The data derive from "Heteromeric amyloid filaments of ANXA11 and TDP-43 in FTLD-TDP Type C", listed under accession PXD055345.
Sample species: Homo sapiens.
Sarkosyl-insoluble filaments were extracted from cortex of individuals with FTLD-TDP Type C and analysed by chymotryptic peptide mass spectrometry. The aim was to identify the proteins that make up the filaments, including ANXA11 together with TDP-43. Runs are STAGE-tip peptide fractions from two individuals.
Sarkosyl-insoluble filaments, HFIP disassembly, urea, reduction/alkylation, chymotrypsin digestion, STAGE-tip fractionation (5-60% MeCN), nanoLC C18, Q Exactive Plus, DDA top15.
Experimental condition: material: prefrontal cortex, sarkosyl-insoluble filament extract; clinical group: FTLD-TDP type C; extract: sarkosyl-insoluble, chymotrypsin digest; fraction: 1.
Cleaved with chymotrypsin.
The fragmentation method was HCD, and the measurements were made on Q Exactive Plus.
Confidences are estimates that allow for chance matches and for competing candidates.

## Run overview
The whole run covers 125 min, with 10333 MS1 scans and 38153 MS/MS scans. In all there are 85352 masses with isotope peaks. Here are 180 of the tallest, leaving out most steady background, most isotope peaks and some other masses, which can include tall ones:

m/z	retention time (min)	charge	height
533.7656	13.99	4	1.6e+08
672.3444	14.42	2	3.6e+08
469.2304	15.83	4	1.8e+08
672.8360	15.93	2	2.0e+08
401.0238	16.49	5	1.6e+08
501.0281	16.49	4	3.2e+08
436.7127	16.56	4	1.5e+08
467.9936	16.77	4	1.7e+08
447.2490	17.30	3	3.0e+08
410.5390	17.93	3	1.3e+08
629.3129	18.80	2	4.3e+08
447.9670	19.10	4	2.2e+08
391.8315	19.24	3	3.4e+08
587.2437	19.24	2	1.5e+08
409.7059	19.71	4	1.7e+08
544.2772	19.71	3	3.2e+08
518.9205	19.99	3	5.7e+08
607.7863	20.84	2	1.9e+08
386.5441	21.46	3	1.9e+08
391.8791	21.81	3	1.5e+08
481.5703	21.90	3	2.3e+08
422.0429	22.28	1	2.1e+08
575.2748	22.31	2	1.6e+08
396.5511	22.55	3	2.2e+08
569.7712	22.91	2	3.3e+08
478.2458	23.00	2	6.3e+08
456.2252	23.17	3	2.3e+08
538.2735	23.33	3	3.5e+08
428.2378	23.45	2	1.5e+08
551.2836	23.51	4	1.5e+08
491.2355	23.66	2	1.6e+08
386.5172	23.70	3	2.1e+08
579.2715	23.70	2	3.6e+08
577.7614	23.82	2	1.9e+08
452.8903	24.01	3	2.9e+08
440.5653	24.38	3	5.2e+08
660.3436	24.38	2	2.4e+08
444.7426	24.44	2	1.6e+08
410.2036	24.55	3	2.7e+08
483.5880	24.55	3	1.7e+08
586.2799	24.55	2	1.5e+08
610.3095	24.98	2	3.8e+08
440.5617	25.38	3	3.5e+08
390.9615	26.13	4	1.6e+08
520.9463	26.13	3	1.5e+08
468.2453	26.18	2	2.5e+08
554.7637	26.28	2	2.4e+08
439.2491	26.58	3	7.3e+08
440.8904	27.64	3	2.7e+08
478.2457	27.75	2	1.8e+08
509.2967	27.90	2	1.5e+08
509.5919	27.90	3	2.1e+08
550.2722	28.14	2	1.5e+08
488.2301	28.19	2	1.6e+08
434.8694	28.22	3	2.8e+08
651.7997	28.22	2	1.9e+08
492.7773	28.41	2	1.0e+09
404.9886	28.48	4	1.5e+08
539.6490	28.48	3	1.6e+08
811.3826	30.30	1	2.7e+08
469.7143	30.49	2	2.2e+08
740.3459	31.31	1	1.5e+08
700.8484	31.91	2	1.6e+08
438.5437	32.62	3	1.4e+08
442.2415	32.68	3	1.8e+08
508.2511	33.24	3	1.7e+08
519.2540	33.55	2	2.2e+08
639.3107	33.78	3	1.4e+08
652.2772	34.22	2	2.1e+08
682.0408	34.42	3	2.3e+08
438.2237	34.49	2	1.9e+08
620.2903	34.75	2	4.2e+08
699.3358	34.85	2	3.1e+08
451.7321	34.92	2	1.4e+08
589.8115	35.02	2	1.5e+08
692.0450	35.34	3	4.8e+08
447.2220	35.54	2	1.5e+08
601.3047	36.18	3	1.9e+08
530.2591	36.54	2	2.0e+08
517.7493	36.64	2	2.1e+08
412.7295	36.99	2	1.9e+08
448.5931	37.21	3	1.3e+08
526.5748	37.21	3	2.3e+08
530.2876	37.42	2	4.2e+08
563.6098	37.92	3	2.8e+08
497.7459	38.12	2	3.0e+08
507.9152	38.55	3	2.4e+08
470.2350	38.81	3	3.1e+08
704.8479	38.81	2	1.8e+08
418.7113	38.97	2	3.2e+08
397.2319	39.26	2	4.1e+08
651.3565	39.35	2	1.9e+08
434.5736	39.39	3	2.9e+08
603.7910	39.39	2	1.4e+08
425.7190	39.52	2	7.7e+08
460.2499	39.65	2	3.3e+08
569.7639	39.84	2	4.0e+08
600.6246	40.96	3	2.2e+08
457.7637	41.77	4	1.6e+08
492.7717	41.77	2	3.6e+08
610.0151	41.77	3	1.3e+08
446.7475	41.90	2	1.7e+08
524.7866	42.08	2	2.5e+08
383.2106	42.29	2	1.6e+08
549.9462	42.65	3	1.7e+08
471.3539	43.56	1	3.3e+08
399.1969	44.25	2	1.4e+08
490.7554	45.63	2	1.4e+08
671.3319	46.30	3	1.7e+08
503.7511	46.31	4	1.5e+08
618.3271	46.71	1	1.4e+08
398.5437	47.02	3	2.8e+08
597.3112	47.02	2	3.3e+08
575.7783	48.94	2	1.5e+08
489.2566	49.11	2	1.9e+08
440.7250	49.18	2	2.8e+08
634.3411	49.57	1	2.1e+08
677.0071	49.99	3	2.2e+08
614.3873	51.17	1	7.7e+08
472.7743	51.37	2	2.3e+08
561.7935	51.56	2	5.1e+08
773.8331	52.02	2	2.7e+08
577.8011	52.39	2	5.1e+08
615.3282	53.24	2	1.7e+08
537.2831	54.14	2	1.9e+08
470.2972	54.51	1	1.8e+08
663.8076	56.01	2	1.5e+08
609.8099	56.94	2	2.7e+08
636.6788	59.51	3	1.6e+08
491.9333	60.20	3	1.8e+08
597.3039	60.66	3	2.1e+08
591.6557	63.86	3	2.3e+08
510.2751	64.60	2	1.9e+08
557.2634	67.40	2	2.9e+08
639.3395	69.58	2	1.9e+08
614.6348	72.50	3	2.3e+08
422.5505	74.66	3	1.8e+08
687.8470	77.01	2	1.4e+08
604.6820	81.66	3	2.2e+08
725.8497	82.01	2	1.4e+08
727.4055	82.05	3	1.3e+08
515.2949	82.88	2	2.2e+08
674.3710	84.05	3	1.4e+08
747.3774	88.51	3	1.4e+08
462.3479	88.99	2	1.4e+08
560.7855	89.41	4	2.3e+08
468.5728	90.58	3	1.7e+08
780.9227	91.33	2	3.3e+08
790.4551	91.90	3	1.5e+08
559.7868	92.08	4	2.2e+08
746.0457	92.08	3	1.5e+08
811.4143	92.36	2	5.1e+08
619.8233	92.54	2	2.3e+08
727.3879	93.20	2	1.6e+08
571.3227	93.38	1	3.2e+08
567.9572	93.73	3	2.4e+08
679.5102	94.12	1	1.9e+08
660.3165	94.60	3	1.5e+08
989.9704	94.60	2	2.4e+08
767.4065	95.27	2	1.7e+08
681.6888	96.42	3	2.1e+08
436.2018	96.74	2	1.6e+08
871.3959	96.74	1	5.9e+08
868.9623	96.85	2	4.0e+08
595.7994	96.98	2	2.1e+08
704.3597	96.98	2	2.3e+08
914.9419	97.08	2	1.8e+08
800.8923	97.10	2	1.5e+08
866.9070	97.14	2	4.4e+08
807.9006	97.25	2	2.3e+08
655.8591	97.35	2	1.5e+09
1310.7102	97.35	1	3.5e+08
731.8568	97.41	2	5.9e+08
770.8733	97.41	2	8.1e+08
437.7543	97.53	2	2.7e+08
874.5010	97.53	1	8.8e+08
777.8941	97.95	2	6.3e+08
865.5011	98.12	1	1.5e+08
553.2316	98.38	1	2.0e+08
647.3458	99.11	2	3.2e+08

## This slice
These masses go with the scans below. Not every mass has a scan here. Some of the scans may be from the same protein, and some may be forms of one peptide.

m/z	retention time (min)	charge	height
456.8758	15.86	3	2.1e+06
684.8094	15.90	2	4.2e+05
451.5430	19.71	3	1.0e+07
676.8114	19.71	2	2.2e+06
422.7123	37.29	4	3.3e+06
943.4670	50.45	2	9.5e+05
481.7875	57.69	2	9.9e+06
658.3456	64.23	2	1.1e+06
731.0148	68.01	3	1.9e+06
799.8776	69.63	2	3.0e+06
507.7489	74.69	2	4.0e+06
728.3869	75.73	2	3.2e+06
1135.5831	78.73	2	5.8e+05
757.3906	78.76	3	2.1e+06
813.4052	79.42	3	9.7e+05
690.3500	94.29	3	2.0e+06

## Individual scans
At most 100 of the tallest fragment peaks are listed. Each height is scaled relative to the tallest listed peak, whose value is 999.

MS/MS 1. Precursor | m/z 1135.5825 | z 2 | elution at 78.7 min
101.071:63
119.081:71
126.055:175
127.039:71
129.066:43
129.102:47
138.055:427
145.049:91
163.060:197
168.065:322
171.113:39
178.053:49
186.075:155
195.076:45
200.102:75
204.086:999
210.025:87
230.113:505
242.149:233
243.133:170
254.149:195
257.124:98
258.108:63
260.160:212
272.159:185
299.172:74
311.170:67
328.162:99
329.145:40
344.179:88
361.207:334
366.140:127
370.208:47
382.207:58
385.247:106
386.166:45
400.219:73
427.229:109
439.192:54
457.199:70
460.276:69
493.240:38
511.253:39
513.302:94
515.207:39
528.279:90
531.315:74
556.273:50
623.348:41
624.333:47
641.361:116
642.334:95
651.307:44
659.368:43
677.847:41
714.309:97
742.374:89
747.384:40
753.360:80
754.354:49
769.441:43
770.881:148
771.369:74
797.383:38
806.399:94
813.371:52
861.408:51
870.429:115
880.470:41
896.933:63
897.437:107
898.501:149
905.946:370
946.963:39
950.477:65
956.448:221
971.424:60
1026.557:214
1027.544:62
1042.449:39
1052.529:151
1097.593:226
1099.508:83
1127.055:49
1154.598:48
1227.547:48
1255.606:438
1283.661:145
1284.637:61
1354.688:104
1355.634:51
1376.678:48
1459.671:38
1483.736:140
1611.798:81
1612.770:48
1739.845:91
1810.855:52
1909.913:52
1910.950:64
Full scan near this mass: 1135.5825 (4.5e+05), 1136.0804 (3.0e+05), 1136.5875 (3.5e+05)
Interpreted peaks: 101.071 is immonium Q, 242.149 is y2-H2O, 243.133 is y2-NH3, 254.149 is b3-H2O, 257.124 is internal QAG, 258.108 is internal AGE, 260.160 is y2, 272.159 is b3, 299.172 is internal QAV, 328.162 is internal GAQA, 329.145 is internal EQA, 344.179 is y3-NH3, 361.207 is y3, 370.208 is internal LQQ, 385.247 is b4, 386.166 is internal EQAG, 400.219 is internal QAVT, 460.276 is y4, 513.302 is b5, 531.315 is y5, 623.348 is b6-H2O, 624.333 is b6-NH3, 641.361 is b6, 642.334 is b12^2, 659.368 is y6, 677.847 is b13^2, 742.374 is b14^2, 769.441 is b7, 770.881 is b15^2, 797.383 is b16-H2O^2, 806.399 is b16^2, 870.429 is b17^2, 896.933 is b18-H2O^2, 897.437 is b18-NH3^2, 898.501 is b8, 905.946 is b18^2, 946.963 is b19-NH3^2, 1026.557 is b9, 1097.593 is b10, 1099.508 is y11-NH3, 1127.055 is parent-NH3^2, 1154.598 is b11, 1283.661 is b12, 1354.688 is b13, 1355.634 is y14-NH3, 1483.736 is b14, 1611.798 is b16, 1612.770 is y16-NH3, 1739.845 is b17
ID: ASILQQKEQAGEAEGAQAVTQL
Posterior probability: 0.99
Other contenders: -

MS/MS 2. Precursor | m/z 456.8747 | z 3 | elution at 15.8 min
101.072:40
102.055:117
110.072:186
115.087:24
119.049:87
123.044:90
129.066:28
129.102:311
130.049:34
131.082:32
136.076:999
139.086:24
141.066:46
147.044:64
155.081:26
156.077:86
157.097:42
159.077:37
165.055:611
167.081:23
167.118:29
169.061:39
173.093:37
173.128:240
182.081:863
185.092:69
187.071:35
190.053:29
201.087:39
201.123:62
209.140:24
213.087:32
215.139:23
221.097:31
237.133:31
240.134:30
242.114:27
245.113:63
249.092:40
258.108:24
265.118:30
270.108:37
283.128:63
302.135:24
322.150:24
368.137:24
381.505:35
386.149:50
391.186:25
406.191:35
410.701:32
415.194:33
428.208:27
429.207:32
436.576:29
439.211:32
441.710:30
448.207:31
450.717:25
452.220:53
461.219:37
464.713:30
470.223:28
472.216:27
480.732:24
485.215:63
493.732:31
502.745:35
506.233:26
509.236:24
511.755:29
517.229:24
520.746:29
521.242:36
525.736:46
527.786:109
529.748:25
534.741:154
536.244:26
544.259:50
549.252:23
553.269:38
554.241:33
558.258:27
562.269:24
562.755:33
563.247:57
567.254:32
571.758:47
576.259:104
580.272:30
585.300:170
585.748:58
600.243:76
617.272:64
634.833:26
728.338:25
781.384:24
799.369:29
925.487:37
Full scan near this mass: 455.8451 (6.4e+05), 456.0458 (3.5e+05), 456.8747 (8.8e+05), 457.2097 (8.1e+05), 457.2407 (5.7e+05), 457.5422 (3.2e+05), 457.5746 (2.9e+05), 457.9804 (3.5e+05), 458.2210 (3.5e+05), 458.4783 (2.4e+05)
Interpreted peaks: 102.055 is immonium E, 110.072 is immonium H, 136.076 is immonium Y, 182.081 is y1, 185.092 is b2-CH4SO, 221.097 is a2, 249.092 is b2, 258.108 is internal AEG, 265.118 is y2-H2O, 283.128 is y2, 322.150 is b3-CH4SO, 368.137 is b3-H2O, 386.149 is b3, 391.186 is b7-H2O^2, 464.713 is b8^2, 485.215 is b4, 534.741 is b10-H2O^2, 536.244 is b5-CH4SO, 600.243 is b5, 728.338 is b6, 799.369 is b7
ID: M(ox)THVDKAEGTTY
Posterior probability: 0.99
Other contenders: -

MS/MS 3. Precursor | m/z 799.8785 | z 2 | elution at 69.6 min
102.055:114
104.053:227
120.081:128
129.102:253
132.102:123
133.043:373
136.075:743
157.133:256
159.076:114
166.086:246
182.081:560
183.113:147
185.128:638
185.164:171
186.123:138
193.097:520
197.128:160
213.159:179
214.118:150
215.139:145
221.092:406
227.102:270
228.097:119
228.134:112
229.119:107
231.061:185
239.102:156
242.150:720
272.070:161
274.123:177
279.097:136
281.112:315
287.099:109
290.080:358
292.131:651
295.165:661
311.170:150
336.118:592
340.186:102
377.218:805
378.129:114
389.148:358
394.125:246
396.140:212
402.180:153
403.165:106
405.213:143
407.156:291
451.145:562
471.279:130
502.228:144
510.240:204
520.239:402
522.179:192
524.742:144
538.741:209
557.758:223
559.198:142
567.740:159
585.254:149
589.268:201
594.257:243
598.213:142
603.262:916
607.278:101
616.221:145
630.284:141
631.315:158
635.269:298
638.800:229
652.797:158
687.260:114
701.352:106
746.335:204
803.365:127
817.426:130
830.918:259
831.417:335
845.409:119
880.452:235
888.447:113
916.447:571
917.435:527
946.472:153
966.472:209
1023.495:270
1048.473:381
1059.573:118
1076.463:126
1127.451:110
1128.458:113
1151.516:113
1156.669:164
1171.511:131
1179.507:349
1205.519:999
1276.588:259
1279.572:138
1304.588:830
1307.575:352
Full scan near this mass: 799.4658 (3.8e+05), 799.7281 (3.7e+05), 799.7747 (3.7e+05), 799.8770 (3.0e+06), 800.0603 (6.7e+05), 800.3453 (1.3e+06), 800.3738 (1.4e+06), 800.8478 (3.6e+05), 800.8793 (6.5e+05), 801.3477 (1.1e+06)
Interpreted peaks: 102.055 is immonium E, 133.043 is immonium C(cam), 136.075 is immonium Y, 159.076 is b2, 182.081 is y1, 228.097 is b3-H2O, 295.165 is y2, 389.148 is internal C(cam)EV, 402.180 is b8^2, 403.165 is internal IC(cam)E, 502.228 is internal IC(cam)EV, 538.741 is b10^2, 594.257 is b11-H2O^2, 603.262 is b11^2, 631.315 is b6, 652.797 is b12^2, 746.335 is b7, 803.365 is b8, 888.447 is a9, 916.447 is b9, 1205.519 is b11, 1276.588 is a12, 1304.588 is b12
ID: ASSTQRN(deam)GIC(cam)EVLY
Posterior probability: 0.98
Other contenders: -

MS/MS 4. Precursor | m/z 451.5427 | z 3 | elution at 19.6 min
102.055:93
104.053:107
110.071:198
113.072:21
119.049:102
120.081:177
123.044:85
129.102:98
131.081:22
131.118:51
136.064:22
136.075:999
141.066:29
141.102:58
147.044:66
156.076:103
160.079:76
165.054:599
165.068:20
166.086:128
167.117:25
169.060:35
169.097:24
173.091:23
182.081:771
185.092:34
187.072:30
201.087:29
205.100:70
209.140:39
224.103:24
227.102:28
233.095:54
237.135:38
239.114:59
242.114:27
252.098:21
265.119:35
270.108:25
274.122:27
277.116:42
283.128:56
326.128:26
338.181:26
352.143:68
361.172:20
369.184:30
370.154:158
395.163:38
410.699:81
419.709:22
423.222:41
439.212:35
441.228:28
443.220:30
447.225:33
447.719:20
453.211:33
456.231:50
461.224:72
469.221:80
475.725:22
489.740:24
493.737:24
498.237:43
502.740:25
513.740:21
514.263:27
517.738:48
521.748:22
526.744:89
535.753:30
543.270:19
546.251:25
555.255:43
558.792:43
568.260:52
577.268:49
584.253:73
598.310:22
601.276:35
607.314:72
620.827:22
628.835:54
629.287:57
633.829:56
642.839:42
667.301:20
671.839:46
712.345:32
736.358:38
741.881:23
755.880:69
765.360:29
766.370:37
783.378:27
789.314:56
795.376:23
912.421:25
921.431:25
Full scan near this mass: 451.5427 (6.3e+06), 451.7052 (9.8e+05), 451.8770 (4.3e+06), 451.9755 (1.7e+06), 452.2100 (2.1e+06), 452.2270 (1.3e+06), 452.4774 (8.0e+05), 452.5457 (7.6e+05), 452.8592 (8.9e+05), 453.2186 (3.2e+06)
Compared with scan 2, the neutral mass is about 16.00 Da lighter. Recurring here: that scan's y1 and y2. Moved by the same mass: that scan's b2 to 233.095, b3 to 370.154, b4 to 469.221, b5 to 584.253, b6 to 712.345.
Interpreted peaks: 102.055 is immonium E, 104.053 is immonium M, 110.071 is immonium H, 136.075 is immonium Y, 169.060 is internal EG-H2O, 173.091 is internal AE-CO, 182.081 is y1, 187.072 is internal EG, 201.087 is internal AE, 205.100 is a2, 209.140 is internal HV-CO, 233.095 is b2, 237.135 is internal HV, 239.114 is internal TH, 265.119 is y2-H2O, 283.128 is y2, 338.181 is internal THV, 352.143 is b3-H2O, 370.154 is b3, 441.228 is a4, 453.211 is internal THVD, 469.221 is b4, 526.744 is b10-H2O^2, 535.753 is b10^2, 577.268 is b11-H2O^2, 584.253 is b5, 712.345 is b6, 765.360 is b7-H2O, 783.378 is b7, 912.421 is b8
ID: MTHVDKAEGTTY
Posterior probability: 0.99
Other contenders: -

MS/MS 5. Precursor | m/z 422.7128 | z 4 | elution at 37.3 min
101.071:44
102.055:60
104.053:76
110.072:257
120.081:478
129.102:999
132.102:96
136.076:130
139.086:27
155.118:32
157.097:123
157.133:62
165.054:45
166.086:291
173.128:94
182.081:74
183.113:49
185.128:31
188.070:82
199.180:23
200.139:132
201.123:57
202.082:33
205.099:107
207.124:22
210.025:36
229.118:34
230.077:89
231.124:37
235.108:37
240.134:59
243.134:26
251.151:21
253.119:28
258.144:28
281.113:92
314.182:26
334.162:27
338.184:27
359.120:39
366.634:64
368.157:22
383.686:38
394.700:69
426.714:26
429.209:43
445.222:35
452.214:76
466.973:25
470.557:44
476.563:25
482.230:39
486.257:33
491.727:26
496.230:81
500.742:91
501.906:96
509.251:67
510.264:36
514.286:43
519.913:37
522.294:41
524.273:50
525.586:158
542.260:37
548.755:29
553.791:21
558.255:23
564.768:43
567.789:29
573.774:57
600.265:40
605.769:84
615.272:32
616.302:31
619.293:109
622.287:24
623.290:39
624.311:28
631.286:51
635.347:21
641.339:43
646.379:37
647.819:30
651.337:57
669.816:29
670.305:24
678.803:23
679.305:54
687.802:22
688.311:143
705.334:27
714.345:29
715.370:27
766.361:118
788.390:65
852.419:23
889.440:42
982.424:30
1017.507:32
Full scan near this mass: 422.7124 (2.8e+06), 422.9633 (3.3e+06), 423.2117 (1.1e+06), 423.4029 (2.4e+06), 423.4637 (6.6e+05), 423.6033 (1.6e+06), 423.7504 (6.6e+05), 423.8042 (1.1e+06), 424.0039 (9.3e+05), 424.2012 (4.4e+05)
Interpreted peaks: 102.055 is immonium E, 110.072 is immonium H, 120.081 is immonium F, 157.133 is a2, 166.086 is y1, 185.128 is b2, 281.113 is y2, 314.182 is internal AKN, 359.120 is internal NDE, 368.157 is internal THE, 394.700 is y6^2, 429.209 is internal AKND, 445.222 is y7^2, 486.257 is internal EKLD, 500.742 is y9-NH3^2, 501.906 is y13^3, 509.251 is y9^2, 522.294 is y4, 525.586 is y14^3, 564.768 is y10-H2O^2, 573.774 is y10^2, 622.287 is y11-H2O^2, 631.286 is y11^2, 647.819 is b12^2, 651.337 is y5, 679.305 is y12-H2O^2, 688.311 is y12^2, 788.390 is y6, 889.440 is y7, 1017.507 is y9
ID: IAKNDEGATHEKLDF
Posterior probability: 0.99
Other contenders: -

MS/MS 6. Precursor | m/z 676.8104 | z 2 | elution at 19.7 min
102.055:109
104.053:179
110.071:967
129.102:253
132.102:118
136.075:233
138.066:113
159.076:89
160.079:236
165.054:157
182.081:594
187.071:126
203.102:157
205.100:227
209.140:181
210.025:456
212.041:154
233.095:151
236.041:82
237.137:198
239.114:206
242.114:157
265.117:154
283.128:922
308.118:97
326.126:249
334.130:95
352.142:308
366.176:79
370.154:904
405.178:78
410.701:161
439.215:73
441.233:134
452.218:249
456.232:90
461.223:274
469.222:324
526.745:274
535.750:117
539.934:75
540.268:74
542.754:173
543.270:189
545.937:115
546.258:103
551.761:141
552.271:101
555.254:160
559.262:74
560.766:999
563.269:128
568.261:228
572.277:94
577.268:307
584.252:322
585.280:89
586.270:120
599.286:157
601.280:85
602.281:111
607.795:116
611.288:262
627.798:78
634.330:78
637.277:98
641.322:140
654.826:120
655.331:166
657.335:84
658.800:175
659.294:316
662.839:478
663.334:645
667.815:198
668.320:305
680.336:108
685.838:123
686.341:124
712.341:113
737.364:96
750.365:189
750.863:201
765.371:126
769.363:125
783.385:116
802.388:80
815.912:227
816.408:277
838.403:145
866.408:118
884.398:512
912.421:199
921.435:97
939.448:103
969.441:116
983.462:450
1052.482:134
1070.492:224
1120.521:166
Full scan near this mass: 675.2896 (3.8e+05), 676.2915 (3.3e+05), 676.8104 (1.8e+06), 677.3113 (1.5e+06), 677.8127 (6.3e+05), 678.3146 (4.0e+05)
The same neutral mass as scan 4, in a different charge state and at about the same time. Shared peaks include scan 4's b4, b5, b6, b7, b8, b10^2, y1 and y2.
Interpreted peaks: 102.055 is immonium E, 104.053 is immonium M, 110.071 is immonium H, 136.075 is immonium Y, 159.076 is internal GT, 182.081 is y1, 187.071 is internal EG, 203.102 is internal TT, 205.100 is a2, 233.095 is b2, 239.114 is internal TH, 265.117 is y2-H2O, 283.128 is y2, 352.142 is b3-H2O, 370.154 is b3, 469.222 is b4, 526.745 is b10-H2O^2, 535.750 is b10^2, 551.761 is y10-H2O^2, 560.766 is y10^2, 577.268 is b11-H2O^2, 584.252 is b5, 586.270 is b11^2, 602.281 is y11-H2O^2, 611.288 is y11^2, 712.341 is b6, 765.371 is b7-H2O, 783.385 is b7, 884.398 is y8, 912.421 is b8, 969.441 is b9, 983.462 is y9, 1052.482 is b10-H2O, 1070.492 is b10, 1120.521 is y10
ID: MTHVDKAEGTTY
Posterior probability: 0.99
Other contenders: -

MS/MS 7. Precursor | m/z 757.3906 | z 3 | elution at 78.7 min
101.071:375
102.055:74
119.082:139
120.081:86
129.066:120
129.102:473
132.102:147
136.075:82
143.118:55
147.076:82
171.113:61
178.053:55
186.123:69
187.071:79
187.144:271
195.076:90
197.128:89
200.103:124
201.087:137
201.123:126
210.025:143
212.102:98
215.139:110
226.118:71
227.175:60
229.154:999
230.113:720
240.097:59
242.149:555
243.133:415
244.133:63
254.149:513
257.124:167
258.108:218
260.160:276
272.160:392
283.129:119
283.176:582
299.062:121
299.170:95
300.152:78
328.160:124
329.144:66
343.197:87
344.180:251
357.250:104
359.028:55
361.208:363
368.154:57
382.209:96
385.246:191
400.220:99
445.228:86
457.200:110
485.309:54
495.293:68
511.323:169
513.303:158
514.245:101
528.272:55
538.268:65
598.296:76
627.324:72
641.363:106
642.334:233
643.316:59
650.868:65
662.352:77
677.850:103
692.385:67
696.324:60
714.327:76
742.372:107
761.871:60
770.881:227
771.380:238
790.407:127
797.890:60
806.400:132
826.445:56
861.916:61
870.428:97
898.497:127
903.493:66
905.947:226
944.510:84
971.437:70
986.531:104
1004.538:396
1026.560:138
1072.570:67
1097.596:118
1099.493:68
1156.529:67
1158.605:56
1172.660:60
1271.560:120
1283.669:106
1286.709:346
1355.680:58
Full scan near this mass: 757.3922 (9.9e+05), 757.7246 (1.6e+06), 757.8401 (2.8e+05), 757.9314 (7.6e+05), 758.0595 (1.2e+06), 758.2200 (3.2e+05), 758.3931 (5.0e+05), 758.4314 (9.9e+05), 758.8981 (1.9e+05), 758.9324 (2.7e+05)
Same neutral mass as scan 1, at another charge and at about the same time. Recurring here: scan 1's b13^2, b14^2, b15^2, b16^2, b17^2, b18^2, y2 and y3.
Interpreted peaks: 101.071 is immonium Q, 102.055 is immonium E, 132.102 is y1, 240.097 is internal AGE-H2O, 242.149 is y2-H2O, 243.133 is y2-NH3, 254.149 is b3-H2O, 257.124 is internal QAG, 258.108 is internal AGE, 260.160 is y2, 272.160 is b3, 299.170 is internal QAV, 328.160 is internal GAQA, 329.144 is internal EQA, 343.197 is y3-H2O, 344.180 is y3-NH3, 357.250 is a4, 361.208 is y3, 385.246 is b4, 400.220 is internal QAVT, 485.309 is a5, 495.293 is b5-H2O, 513.303 is b5, 641.363 is b6, 642.334 is b12^2, 677.850 is b13^2, 742.372 is b14^2, 761.871 is b15-H2O^2, 770.881 is b15^2, 771.380 is b15^2 M+1, 797.890 is b16-NH3^2, 806.400 is b16^2, 861.916 is b17-NH3^2, 870.428 is b17^2, 898.497 is b8, 905.947 is b18^2, 1026.560 is b9, 1097.596 is b10, 1283.669 is b12
ID: ASILQQKEQAGEAEGAQAVTQL
Posterior probability: 0.99
Other contenders: -

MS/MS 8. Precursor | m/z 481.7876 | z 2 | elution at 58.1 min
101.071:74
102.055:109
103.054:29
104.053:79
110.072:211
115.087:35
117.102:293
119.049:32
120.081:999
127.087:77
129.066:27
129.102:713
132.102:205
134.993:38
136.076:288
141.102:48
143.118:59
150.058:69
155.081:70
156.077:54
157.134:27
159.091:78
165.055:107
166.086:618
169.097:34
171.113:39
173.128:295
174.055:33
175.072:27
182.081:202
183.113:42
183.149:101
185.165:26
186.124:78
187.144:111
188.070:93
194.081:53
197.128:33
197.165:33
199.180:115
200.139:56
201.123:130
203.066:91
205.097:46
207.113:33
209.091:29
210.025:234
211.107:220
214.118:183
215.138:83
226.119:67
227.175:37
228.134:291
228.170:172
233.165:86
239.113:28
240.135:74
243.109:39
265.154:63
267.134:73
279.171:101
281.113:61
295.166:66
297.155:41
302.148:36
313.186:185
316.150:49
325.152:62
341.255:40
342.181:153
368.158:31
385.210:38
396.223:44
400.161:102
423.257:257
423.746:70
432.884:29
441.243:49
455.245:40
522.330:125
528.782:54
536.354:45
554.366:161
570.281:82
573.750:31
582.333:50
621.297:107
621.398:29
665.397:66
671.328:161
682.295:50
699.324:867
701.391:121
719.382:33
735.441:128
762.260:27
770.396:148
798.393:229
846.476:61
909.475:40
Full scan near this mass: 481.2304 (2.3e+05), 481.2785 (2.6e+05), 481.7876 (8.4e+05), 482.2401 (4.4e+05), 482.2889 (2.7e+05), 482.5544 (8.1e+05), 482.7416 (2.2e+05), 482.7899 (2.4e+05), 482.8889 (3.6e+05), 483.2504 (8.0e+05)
Interpreted peaks: 101.071 is immonium Q, 136.076 is immonium Y, 182.081 is y1, 200.139 is a2, 211.107 is b2-NH3, 228.134 is b2, 295.166 is y2, 325.152 is b3-NH3, 342.181 is b3, 423.257 is y3, 441.243 is b4, 522.330 is y4, 621.398 is y5, 735.441 is y6, 846.476 is y7-NH3
ID: VQNVVKLY
Posterior probability: 0.99
Other contenders: -

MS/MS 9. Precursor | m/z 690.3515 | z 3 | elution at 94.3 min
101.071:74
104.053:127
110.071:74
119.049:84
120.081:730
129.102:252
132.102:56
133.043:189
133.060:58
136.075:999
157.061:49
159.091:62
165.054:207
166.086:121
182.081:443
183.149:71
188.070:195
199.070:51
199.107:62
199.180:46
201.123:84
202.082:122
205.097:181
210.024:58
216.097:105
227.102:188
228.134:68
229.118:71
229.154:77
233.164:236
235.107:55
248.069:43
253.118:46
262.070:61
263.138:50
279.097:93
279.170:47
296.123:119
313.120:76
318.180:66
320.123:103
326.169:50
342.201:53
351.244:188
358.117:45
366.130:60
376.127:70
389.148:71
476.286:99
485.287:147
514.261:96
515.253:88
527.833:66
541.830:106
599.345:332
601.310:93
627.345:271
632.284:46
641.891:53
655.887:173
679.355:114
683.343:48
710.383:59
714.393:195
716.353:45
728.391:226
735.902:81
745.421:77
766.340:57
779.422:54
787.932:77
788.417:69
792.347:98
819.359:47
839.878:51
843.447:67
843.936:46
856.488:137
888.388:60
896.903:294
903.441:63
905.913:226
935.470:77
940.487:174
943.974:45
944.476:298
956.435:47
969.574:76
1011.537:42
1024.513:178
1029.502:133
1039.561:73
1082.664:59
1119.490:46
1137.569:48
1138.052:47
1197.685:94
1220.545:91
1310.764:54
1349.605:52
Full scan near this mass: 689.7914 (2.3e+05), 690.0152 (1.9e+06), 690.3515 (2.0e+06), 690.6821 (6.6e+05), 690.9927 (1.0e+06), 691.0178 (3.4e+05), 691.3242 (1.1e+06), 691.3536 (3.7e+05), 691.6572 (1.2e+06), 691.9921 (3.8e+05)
Interpreted peaks: 101.071 is immonium Q, 133.043 is immonium C(cam), 136.075 is immonium Y, 182.081 is y1, 279.097 is y2-NH3, 296.123 is y2, 342.201 is internal IID, 358.117 is internal C(cam)SQ-H2O, 366.130 is y3-NH3, 376.127 is internal C(cam)SQ, 389.148 is internal DIC(cam), 476.286 is b8-H2O^2, 485.287 is b8^2, 514.261 is b4, 541.830 is b9^2, 599.345 is b10^2, 627.345 is b5, 655.887 is b11^2, 710.383 is b6-H2O, 728.391 is b6, 735.902 is b12^2, 779.422 is b13^2, 843.447 is b14^2, 856.488 is b7, 935.470 is b16-NH3^2, 969.574 is b8, 1082.664 is b9, 1197.685 is b10, 1310.764 is b11
ID: RDELLTKIIDIC(cam)SQSNY isolated at M+1
Posterior probability: 0.98
Other contenders: -

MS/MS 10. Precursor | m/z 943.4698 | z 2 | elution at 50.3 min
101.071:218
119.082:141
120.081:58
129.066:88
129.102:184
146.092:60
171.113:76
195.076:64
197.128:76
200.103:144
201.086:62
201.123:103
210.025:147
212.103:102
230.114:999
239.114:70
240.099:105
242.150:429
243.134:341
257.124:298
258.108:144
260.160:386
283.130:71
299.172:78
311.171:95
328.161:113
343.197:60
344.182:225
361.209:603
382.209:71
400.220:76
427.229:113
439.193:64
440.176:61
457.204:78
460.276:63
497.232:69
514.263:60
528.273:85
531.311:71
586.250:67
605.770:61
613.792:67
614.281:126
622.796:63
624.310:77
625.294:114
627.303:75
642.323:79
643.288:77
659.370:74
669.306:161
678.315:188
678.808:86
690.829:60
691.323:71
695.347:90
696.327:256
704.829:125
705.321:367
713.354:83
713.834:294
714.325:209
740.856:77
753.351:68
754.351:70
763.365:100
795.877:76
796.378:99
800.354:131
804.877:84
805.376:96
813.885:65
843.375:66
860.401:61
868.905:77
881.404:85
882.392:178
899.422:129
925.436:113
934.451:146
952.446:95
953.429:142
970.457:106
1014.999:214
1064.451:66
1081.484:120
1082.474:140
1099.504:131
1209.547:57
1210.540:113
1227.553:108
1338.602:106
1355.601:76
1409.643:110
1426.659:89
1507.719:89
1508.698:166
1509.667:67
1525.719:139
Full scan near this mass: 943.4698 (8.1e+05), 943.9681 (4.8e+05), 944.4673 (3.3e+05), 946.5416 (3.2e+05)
Compared with scan 7, the neutral mass is about 384.22 Da lighter. The peaks in common include that scan's y2 and y3. Shifted by that mass, divided by the ion's charge: that scan's b8 to 514.263 (b4 here), b9 to 642.323 (b5 here), b10 to 713.354 (b6 here), b16^2 to 614.281 (b12^2 here), b17^2 to 678.315 (b13^2 here).
Interpreted peaks: 101.071 is a1, 129.066 is internal AG, 171.113 is internal AV, 200.103 is internal QA, 201.086 is internal EA, 201.123 is internal VT, 212.103 is internal TQ-H2O, 230.114 is internal TQ, 239.114 is b2-H2O, 240.099 is b2-NH3, 242.150 is y2-H2O, 243.134 is y2-NH3, 257.124 is b2, 258.108 is internal EQ, 260.160 is y2, 299.172 is internal QAV, 328.161 is internal GAQA, 343.197 is y3-H2O, 344.182 is y3-NH3, 361.209 is y3, 400.220 is internal QAVT, 460.276 is y4, 497.232 is b4-NH3, 514.263 is b4, 531.311 is y5, 605.770 is b12-NH3^2, 614.281 is b12^2, 624.310 is b5-H2O, 625.294 is b5-NH3, 642.323 is b5, 659.370 is y6, 669.306 is b13-H2O^2, 678.315 is b13^2, 695.347 is b6-H2O, 696.327 is b6-NH3, 704.829 is b14-H2O^2, 705.321 is b14-NH3^2, 713.354 is b6, 713.834 is b14^2, 753.351 is b7-NH3, 754.351 is b15-H2O^2, 763.365 is b15^2, 804.877 is b16-H2O^2, 805.376 is b16-NH3^2, 813.885 is b16^2, 868.905 is b17-H2O^2, 881.404 is b8-H2O, 882.392 is b8-NH3, 899.422 is b8, 934.451 is parent-H2O^2, 952.446 is b9-H2O, 953.429 is b9-NH3, 970.457 is b9, 1081.484 is b10-H2O, 1082.474 is b10-NH3, 1099.504 is b10, 1209.547 is b12-H2O, 1210.540 is b12-NH3, 1227.553 is b12, 1338.602 is b13-NH3, 1355.601 is b13, 1409.643 is b14-NH3, 1426.659 is b14, 1507.719 is b15-H2O, 1508.698 is b15-NH3, 1525.719 is b15
ID: QQKEQAGEAEGAQAVTQL
Posterior probability: 0.99
Other contenders: -

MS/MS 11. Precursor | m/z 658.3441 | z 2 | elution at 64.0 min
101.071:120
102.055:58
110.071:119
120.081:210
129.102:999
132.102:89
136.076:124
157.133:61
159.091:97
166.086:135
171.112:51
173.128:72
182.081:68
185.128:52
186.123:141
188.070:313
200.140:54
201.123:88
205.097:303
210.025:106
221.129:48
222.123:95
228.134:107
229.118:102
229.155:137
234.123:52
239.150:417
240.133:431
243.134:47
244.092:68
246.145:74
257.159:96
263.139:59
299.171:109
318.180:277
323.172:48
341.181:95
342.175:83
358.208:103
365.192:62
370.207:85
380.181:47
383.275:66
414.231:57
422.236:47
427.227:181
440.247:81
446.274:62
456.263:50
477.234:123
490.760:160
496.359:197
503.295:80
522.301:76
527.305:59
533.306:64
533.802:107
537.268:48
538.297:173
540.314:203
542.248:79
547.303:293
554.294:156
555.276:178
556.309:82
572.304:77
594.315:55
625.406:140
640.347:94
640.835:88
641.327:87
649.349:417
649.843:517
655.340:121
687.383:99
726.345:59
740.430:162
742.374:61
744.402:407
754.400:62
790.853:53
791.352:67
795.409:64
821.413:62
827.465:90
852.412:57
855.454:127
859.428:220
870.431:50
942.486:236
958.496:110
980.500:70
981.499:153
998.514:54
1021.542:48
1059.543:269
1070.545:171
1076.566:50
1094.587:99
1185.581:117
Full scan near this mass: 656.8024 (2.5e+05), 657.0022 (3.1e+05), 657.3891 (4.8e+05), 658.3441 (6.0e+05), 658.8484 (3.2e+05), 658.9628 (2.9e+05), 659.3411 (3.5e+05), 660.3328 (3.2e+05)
Interpreted peaks: 101.071 is immonium Q, 102.055 is immonium E, 132.102 is y1, 228.134 is y2-H2O, 229.118 is y2-NH3, 246.145 is y2, 383.275 is b3, 414.231 is b7^2, 496.359 is b4, 625.406 is b5, 740.430 is b6, 827.465 is b7, 942.486 is b8, 1070.545 is b9
ID: RILIEDSDQNL
Posterior probability: 0.99
Other contenders: -

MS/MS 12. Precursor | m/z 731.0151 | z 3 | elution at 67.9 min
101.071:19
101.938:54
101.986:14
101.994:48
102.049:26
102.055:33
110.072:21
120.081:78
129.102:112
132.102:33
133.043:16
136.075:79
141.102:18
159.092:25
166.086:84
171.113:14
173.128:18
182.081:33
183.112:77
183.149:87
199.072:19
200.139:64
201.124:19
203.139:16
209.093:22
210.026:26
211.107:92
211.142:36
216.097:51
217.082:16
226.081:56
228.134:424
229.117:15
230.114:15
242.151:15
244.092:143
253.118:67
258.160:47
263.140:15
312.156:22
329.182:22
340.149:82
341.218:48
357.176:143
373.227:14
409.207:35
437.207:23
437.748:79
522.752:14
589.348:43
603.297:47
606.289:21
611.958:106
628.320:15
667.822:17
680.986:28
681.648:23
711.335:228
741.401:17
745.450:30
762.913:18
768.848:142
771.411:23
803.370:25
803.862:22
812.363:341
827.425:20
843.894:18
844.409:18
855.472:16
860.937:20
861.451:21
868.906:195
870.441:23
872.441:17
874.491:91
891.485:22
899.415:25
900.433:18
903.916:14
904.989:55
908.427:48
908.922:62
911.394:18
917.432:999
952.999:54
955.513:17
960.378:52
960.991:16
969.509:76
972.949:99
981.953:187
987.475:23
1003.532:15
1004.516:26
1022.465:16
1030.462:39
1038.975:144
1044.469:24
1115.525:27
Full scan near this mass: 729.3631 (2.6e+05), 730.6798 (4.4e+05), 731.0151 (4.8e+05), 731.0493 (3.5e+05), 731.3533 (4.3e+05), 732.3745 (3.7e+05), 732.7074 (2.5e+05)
Interpreted peaks: 102.055 is immonium E, 120.081 is immonium F, 166.086 is y1, 171.113 is internal AV, 173.128 is internal LS-CO, 183.112 is internal LS-H2O, 183.149 is internal PL-CO, 199.072 is internal SE-H2O, 200.139 is a2, 201.124 is internal LS, 211.107 is b2-NH3, 211.142 is internal PL, 216.097 is internal NE-CO, 217.082 is internal SE, 226.081 is internal NE-H2O, 228.134 is b2, 244.092 is internal NE, 329.182 is a3, 340.149 is b3-NH3, 357.176 is b3, 373.227 is y6^2, 437.207 is b4-NH3, 437.748 is y7^2, 589.348 is y5, 603.297 is y10^2, 611.958 is y16^3, 667.822 is y11^2, 711.335 is y12^2, 745.450 is y6, 768.848 is y13^2, 812.363 is y14^2, 868.906 is y15^2, 874.491 is y7, 908.427 is y16-H2O^2, 908.922 is y16-NH3^2, 917.432 is y16^2, 972.949 is y17-H2O^2, 981.953 is y17^2, 1030.462 is y18-NH3^2, 1038.975 is y18^2
ID: INEPLSDSESEDERPRAVF isolated at M+1
Posterior probability: 0.99
Other contenders: -

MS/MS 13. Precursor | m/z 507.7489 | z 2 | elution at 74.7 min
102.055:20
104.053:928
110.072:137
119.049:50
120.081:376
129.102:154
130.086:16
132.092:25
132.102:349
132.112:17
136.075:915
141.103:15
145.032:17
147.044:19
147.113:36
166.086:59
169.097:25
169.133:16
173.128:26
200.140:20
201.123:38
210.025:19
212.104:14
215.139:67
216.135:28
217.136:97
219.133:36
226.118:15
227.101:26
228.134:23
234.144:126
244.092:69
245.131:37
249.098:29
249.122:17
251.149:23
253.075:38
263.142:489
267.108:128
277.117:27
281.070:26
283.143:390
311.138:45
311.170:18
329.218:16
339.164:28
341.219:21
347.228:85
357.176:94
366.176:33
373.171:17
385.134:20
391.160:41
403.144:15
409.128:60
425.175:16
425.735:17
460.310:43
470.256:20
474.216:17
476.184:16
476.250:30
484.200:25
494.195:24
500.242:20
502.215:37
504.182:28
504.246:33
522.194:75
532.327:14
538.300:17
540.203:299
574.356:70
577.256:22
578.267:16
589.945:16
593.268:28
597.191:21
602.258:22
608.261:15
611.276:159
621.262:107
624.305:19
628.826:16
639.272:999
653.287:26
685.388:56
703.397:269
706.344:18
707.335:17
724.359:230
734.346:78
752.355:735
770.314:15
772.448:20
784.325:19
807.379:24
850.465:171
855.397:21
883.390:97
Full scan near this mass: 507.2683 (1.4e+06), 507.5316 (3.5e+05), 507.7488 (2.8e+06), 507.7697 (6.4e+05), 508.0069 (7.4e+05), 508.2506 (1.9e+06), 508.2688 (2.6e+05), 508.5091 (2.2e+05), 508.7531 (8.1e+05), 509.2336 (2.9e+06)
Interpreted peaks: 102.055 is immonium E, 104.053 is immonium M, 110.072 is immonium H, 132.102 is y1, 245.131 is y2-H2O, 249.098 is b2-H2O, 263.142 is y2, 267.108 is b2, 311.138 is b6-H2O^2, 373.171 is internal GTDV, 403.144 is internal EGTD, 425.175 is b4, 522.194 is b5-H2O, 540.203 is b5, 611.276 is a6, 621.262 is b6-H2O, 639.272 is b6, 724.359 is a7, 734.346 is b7-H2O, 752.355 is b7, 855.397 is a8, 883.390 is b8
ID: HEGTDVIML
Posterior probability: 0.95
Other contenders: -

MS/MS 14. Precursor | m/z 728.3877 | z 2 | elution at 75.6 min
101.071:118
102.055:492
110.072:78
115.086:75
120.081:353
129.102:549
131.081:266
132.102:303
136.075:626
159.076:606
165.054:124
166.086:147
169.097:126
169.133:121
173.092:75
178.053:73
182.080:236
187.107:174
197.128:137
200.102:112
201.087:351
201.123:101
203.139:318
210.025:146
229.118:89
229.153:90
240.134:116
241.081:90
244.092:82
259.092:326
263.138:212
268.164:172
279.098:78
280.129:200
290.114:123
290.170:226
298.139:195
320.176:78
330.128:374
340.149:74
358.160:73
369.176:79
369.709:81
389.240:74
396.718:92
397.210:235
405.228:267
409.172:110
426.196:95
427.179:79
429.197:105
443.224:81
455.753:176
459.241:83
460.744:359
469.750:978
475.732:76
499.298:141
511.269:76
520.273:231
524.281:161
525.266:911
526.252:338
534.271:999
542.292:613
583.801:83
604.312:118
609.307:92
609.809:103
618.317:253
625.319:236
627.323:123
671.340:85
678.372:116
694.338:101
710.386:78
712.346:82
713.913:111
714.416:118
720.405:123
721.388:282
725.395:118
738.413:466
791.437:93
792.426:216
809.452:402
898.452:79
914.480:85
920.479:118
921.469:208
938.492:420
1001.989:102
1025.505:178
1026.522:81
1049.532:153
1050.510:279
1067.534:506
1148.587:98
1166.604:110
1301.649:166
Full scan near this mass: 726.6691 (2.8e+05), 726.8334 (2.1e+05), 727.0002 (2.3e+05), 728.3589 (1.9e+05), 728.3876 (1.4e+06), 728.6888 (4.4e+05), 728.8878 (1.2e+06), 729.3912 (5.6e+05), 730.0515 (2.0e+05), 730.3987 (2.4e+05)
Interpreted peaks: 101.071 is a1, 102.055 is immonium E, 131.081 is internal SA-CO, 132.102 is y1, 159.076 is internal SA, 169.097 is internal VS-H2O, 169.133 is internal VP-CO, 173.092 is internal AE-CO, 187.107 is internal VS, 197.128 is internal VP, 200.102 is b2, 201.087 is internal AE, 201.123 is internal EV-CO, 203.139 is y2, 229.118 is internal EV, 241.081 is internal EE-H2O, 259.092 is internal EE, 268.164 is internal PVA, 290.170 is y3, 330.128 is internal AEE, 340.149 is internal EEV-H2O, 358.160 is internal EEV, 369.709 is b7^2, 389.240 is y4, 396.718 is b8-NH3^2, 397.210 is internal PVAE, 405.228 is b8^2, 426.196 is b4-NH3, 429.197 is internal VAEE, 443.224 is b4, 460.744 is b9-H2O^2, 469.750 is b9^2, 524.281 is b5-H2O, 525.266 is b5-NH3, 526.252 is internal PVAEE, 534.271 is b10^2, 542.292 is b5, 583.801 is b11^2, 618.317 is b12-H2O^2, 625.319 is internal PVAEEV, 627.323 is b12^2, 720.405 is b7-H2O, 721.388 is b7-NH3, 738.413 is b7, 791.437 is b8-H2O, 792.426 is b8-NH3, 809.452 is b8, 914.480 is y9, 920.479 is b9-H2O, 921.469 is b9-NH3, 938.492 is b9, 1049.532 is b10-H2O, 1050.510 is b10-NH3, 1067.534 is b10, 1148.587 is b11-H2O, 1166.604 is b11
ID: QAKDVPVAEEVSAL
Posterior probability: 0.99
Other contenders: -

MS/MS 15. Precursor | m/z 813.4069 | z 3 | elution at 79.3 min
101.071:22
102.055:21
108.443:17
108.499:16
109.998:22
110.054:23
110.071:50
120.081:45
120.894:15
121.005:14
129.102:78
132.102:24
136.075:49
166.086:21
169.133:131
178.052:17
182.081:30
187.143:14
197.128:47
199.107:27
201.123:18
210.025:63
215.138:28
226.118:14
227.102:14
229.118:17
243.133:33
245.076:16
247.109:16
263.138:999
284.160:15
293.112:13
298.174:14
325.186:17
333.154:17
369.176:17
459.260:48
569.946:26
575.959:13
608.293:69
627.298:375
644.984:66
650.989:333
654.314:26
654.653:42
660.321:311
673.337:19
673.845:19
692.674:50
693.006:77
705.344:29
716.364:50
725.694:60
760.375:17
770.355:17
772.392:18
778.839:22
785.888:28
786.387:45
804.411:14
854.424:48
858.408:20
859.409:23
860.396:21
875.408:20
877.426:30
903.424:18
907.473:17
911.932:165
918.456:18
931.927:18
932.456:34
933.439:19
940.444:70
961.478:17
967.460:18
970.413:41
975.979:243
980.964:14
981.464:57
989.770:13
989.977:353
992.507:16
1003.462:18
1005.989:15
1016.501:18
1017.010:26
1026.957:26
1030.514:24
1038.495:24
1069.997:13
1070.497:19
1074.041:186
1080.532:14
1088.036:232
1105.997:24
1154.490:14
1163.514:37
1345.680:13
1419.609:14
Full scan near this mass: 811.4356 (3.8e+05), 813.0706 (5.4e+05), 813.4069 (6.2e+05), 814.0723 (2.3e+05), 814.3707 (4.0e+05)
Interpreted peaks: 101.071 is immonium Q, 110.071 is immonium H, 120.081 is immonium F, 166.086 is y1, 263.138 is y2, 369.176 is internal DGVP, 459.260 is y4, 770.355 is b7-H2O, 785.888 is b15^2, 786.387 is b15^2 M+1, 854.424 is b16^2, 859.409 is b8, 903.424 is b17-NH3^2, 911.932 is b17^2, 931.927 is b18-NH3^2, 940.444 is b18^2, 980.964 is b19-H2O^2, 981.464 is b19-NH3^2, 989.977 is b19^2, 1038.495 is b20^2, 1088.036 is b21^2
ID: DSLNARMARPQGSSVHDGVPVPF isolated at M+1
Posterior probability: 0.90
Other contenders: -

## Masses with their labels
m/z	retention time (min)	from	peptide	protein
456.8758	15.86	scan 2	M(ox)THVDKAEGTTY	AP3D1
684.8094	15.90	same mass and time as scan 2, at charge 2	M(ox)THVDKAEGTTY	AP3D1
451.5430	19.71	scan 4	MTHVDKAEGTTY	AP3D1
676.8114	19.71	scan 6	MTHVDKAEGTTY	AP3D1
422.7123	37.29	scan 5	IAKNDEGATHEKLDF	AP3D1
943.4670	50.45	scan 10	QQKEQAGEAEGAQAVTQL	AP3D1
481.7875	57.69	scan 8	VQNVVKLY	AP3D1
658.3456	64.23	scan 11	RILIEDSDQNL	AP3D1
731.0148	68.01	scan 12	INEPLSDSESEDERPRAVF isolated at M+1	AP3D1
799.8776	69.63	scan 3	ASSTQRN(deam)GIC(cam)EVLY	AP3D1
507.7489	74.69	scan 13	HEGTDVIML	AP3D1
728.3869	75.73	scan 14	QAKDVPVAEEVSAL	AP3D1
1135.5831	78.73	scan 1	ASILQQKEQAGEAEGAQAVTQL	AP3D1
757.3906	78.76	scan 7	ASILQQKEQAGEAEGAQAVTQL	AP3D1
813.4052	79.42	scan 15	DSLNARMARPQGSSVHDGVPVPF isolated at M+1	AP3D1
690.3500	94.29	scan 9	RDELLTKIIDIC(cam)SQSNY isolated at M+1	AP3D1

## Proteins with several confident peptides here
- Scans 1, 2, 3, 4, 5, 6, 7, 8, 9, 10, 11, 12, 13, 14 and 15: 12 peptides of AP-3 complex subunit delta-1 (AP3D1, O14617). These scans cover residues 103-111, 309-319, 381-409, 470-483, 523-552, 586-599, 627-645, 970-992 and 1024-1038 of its 1153 residues.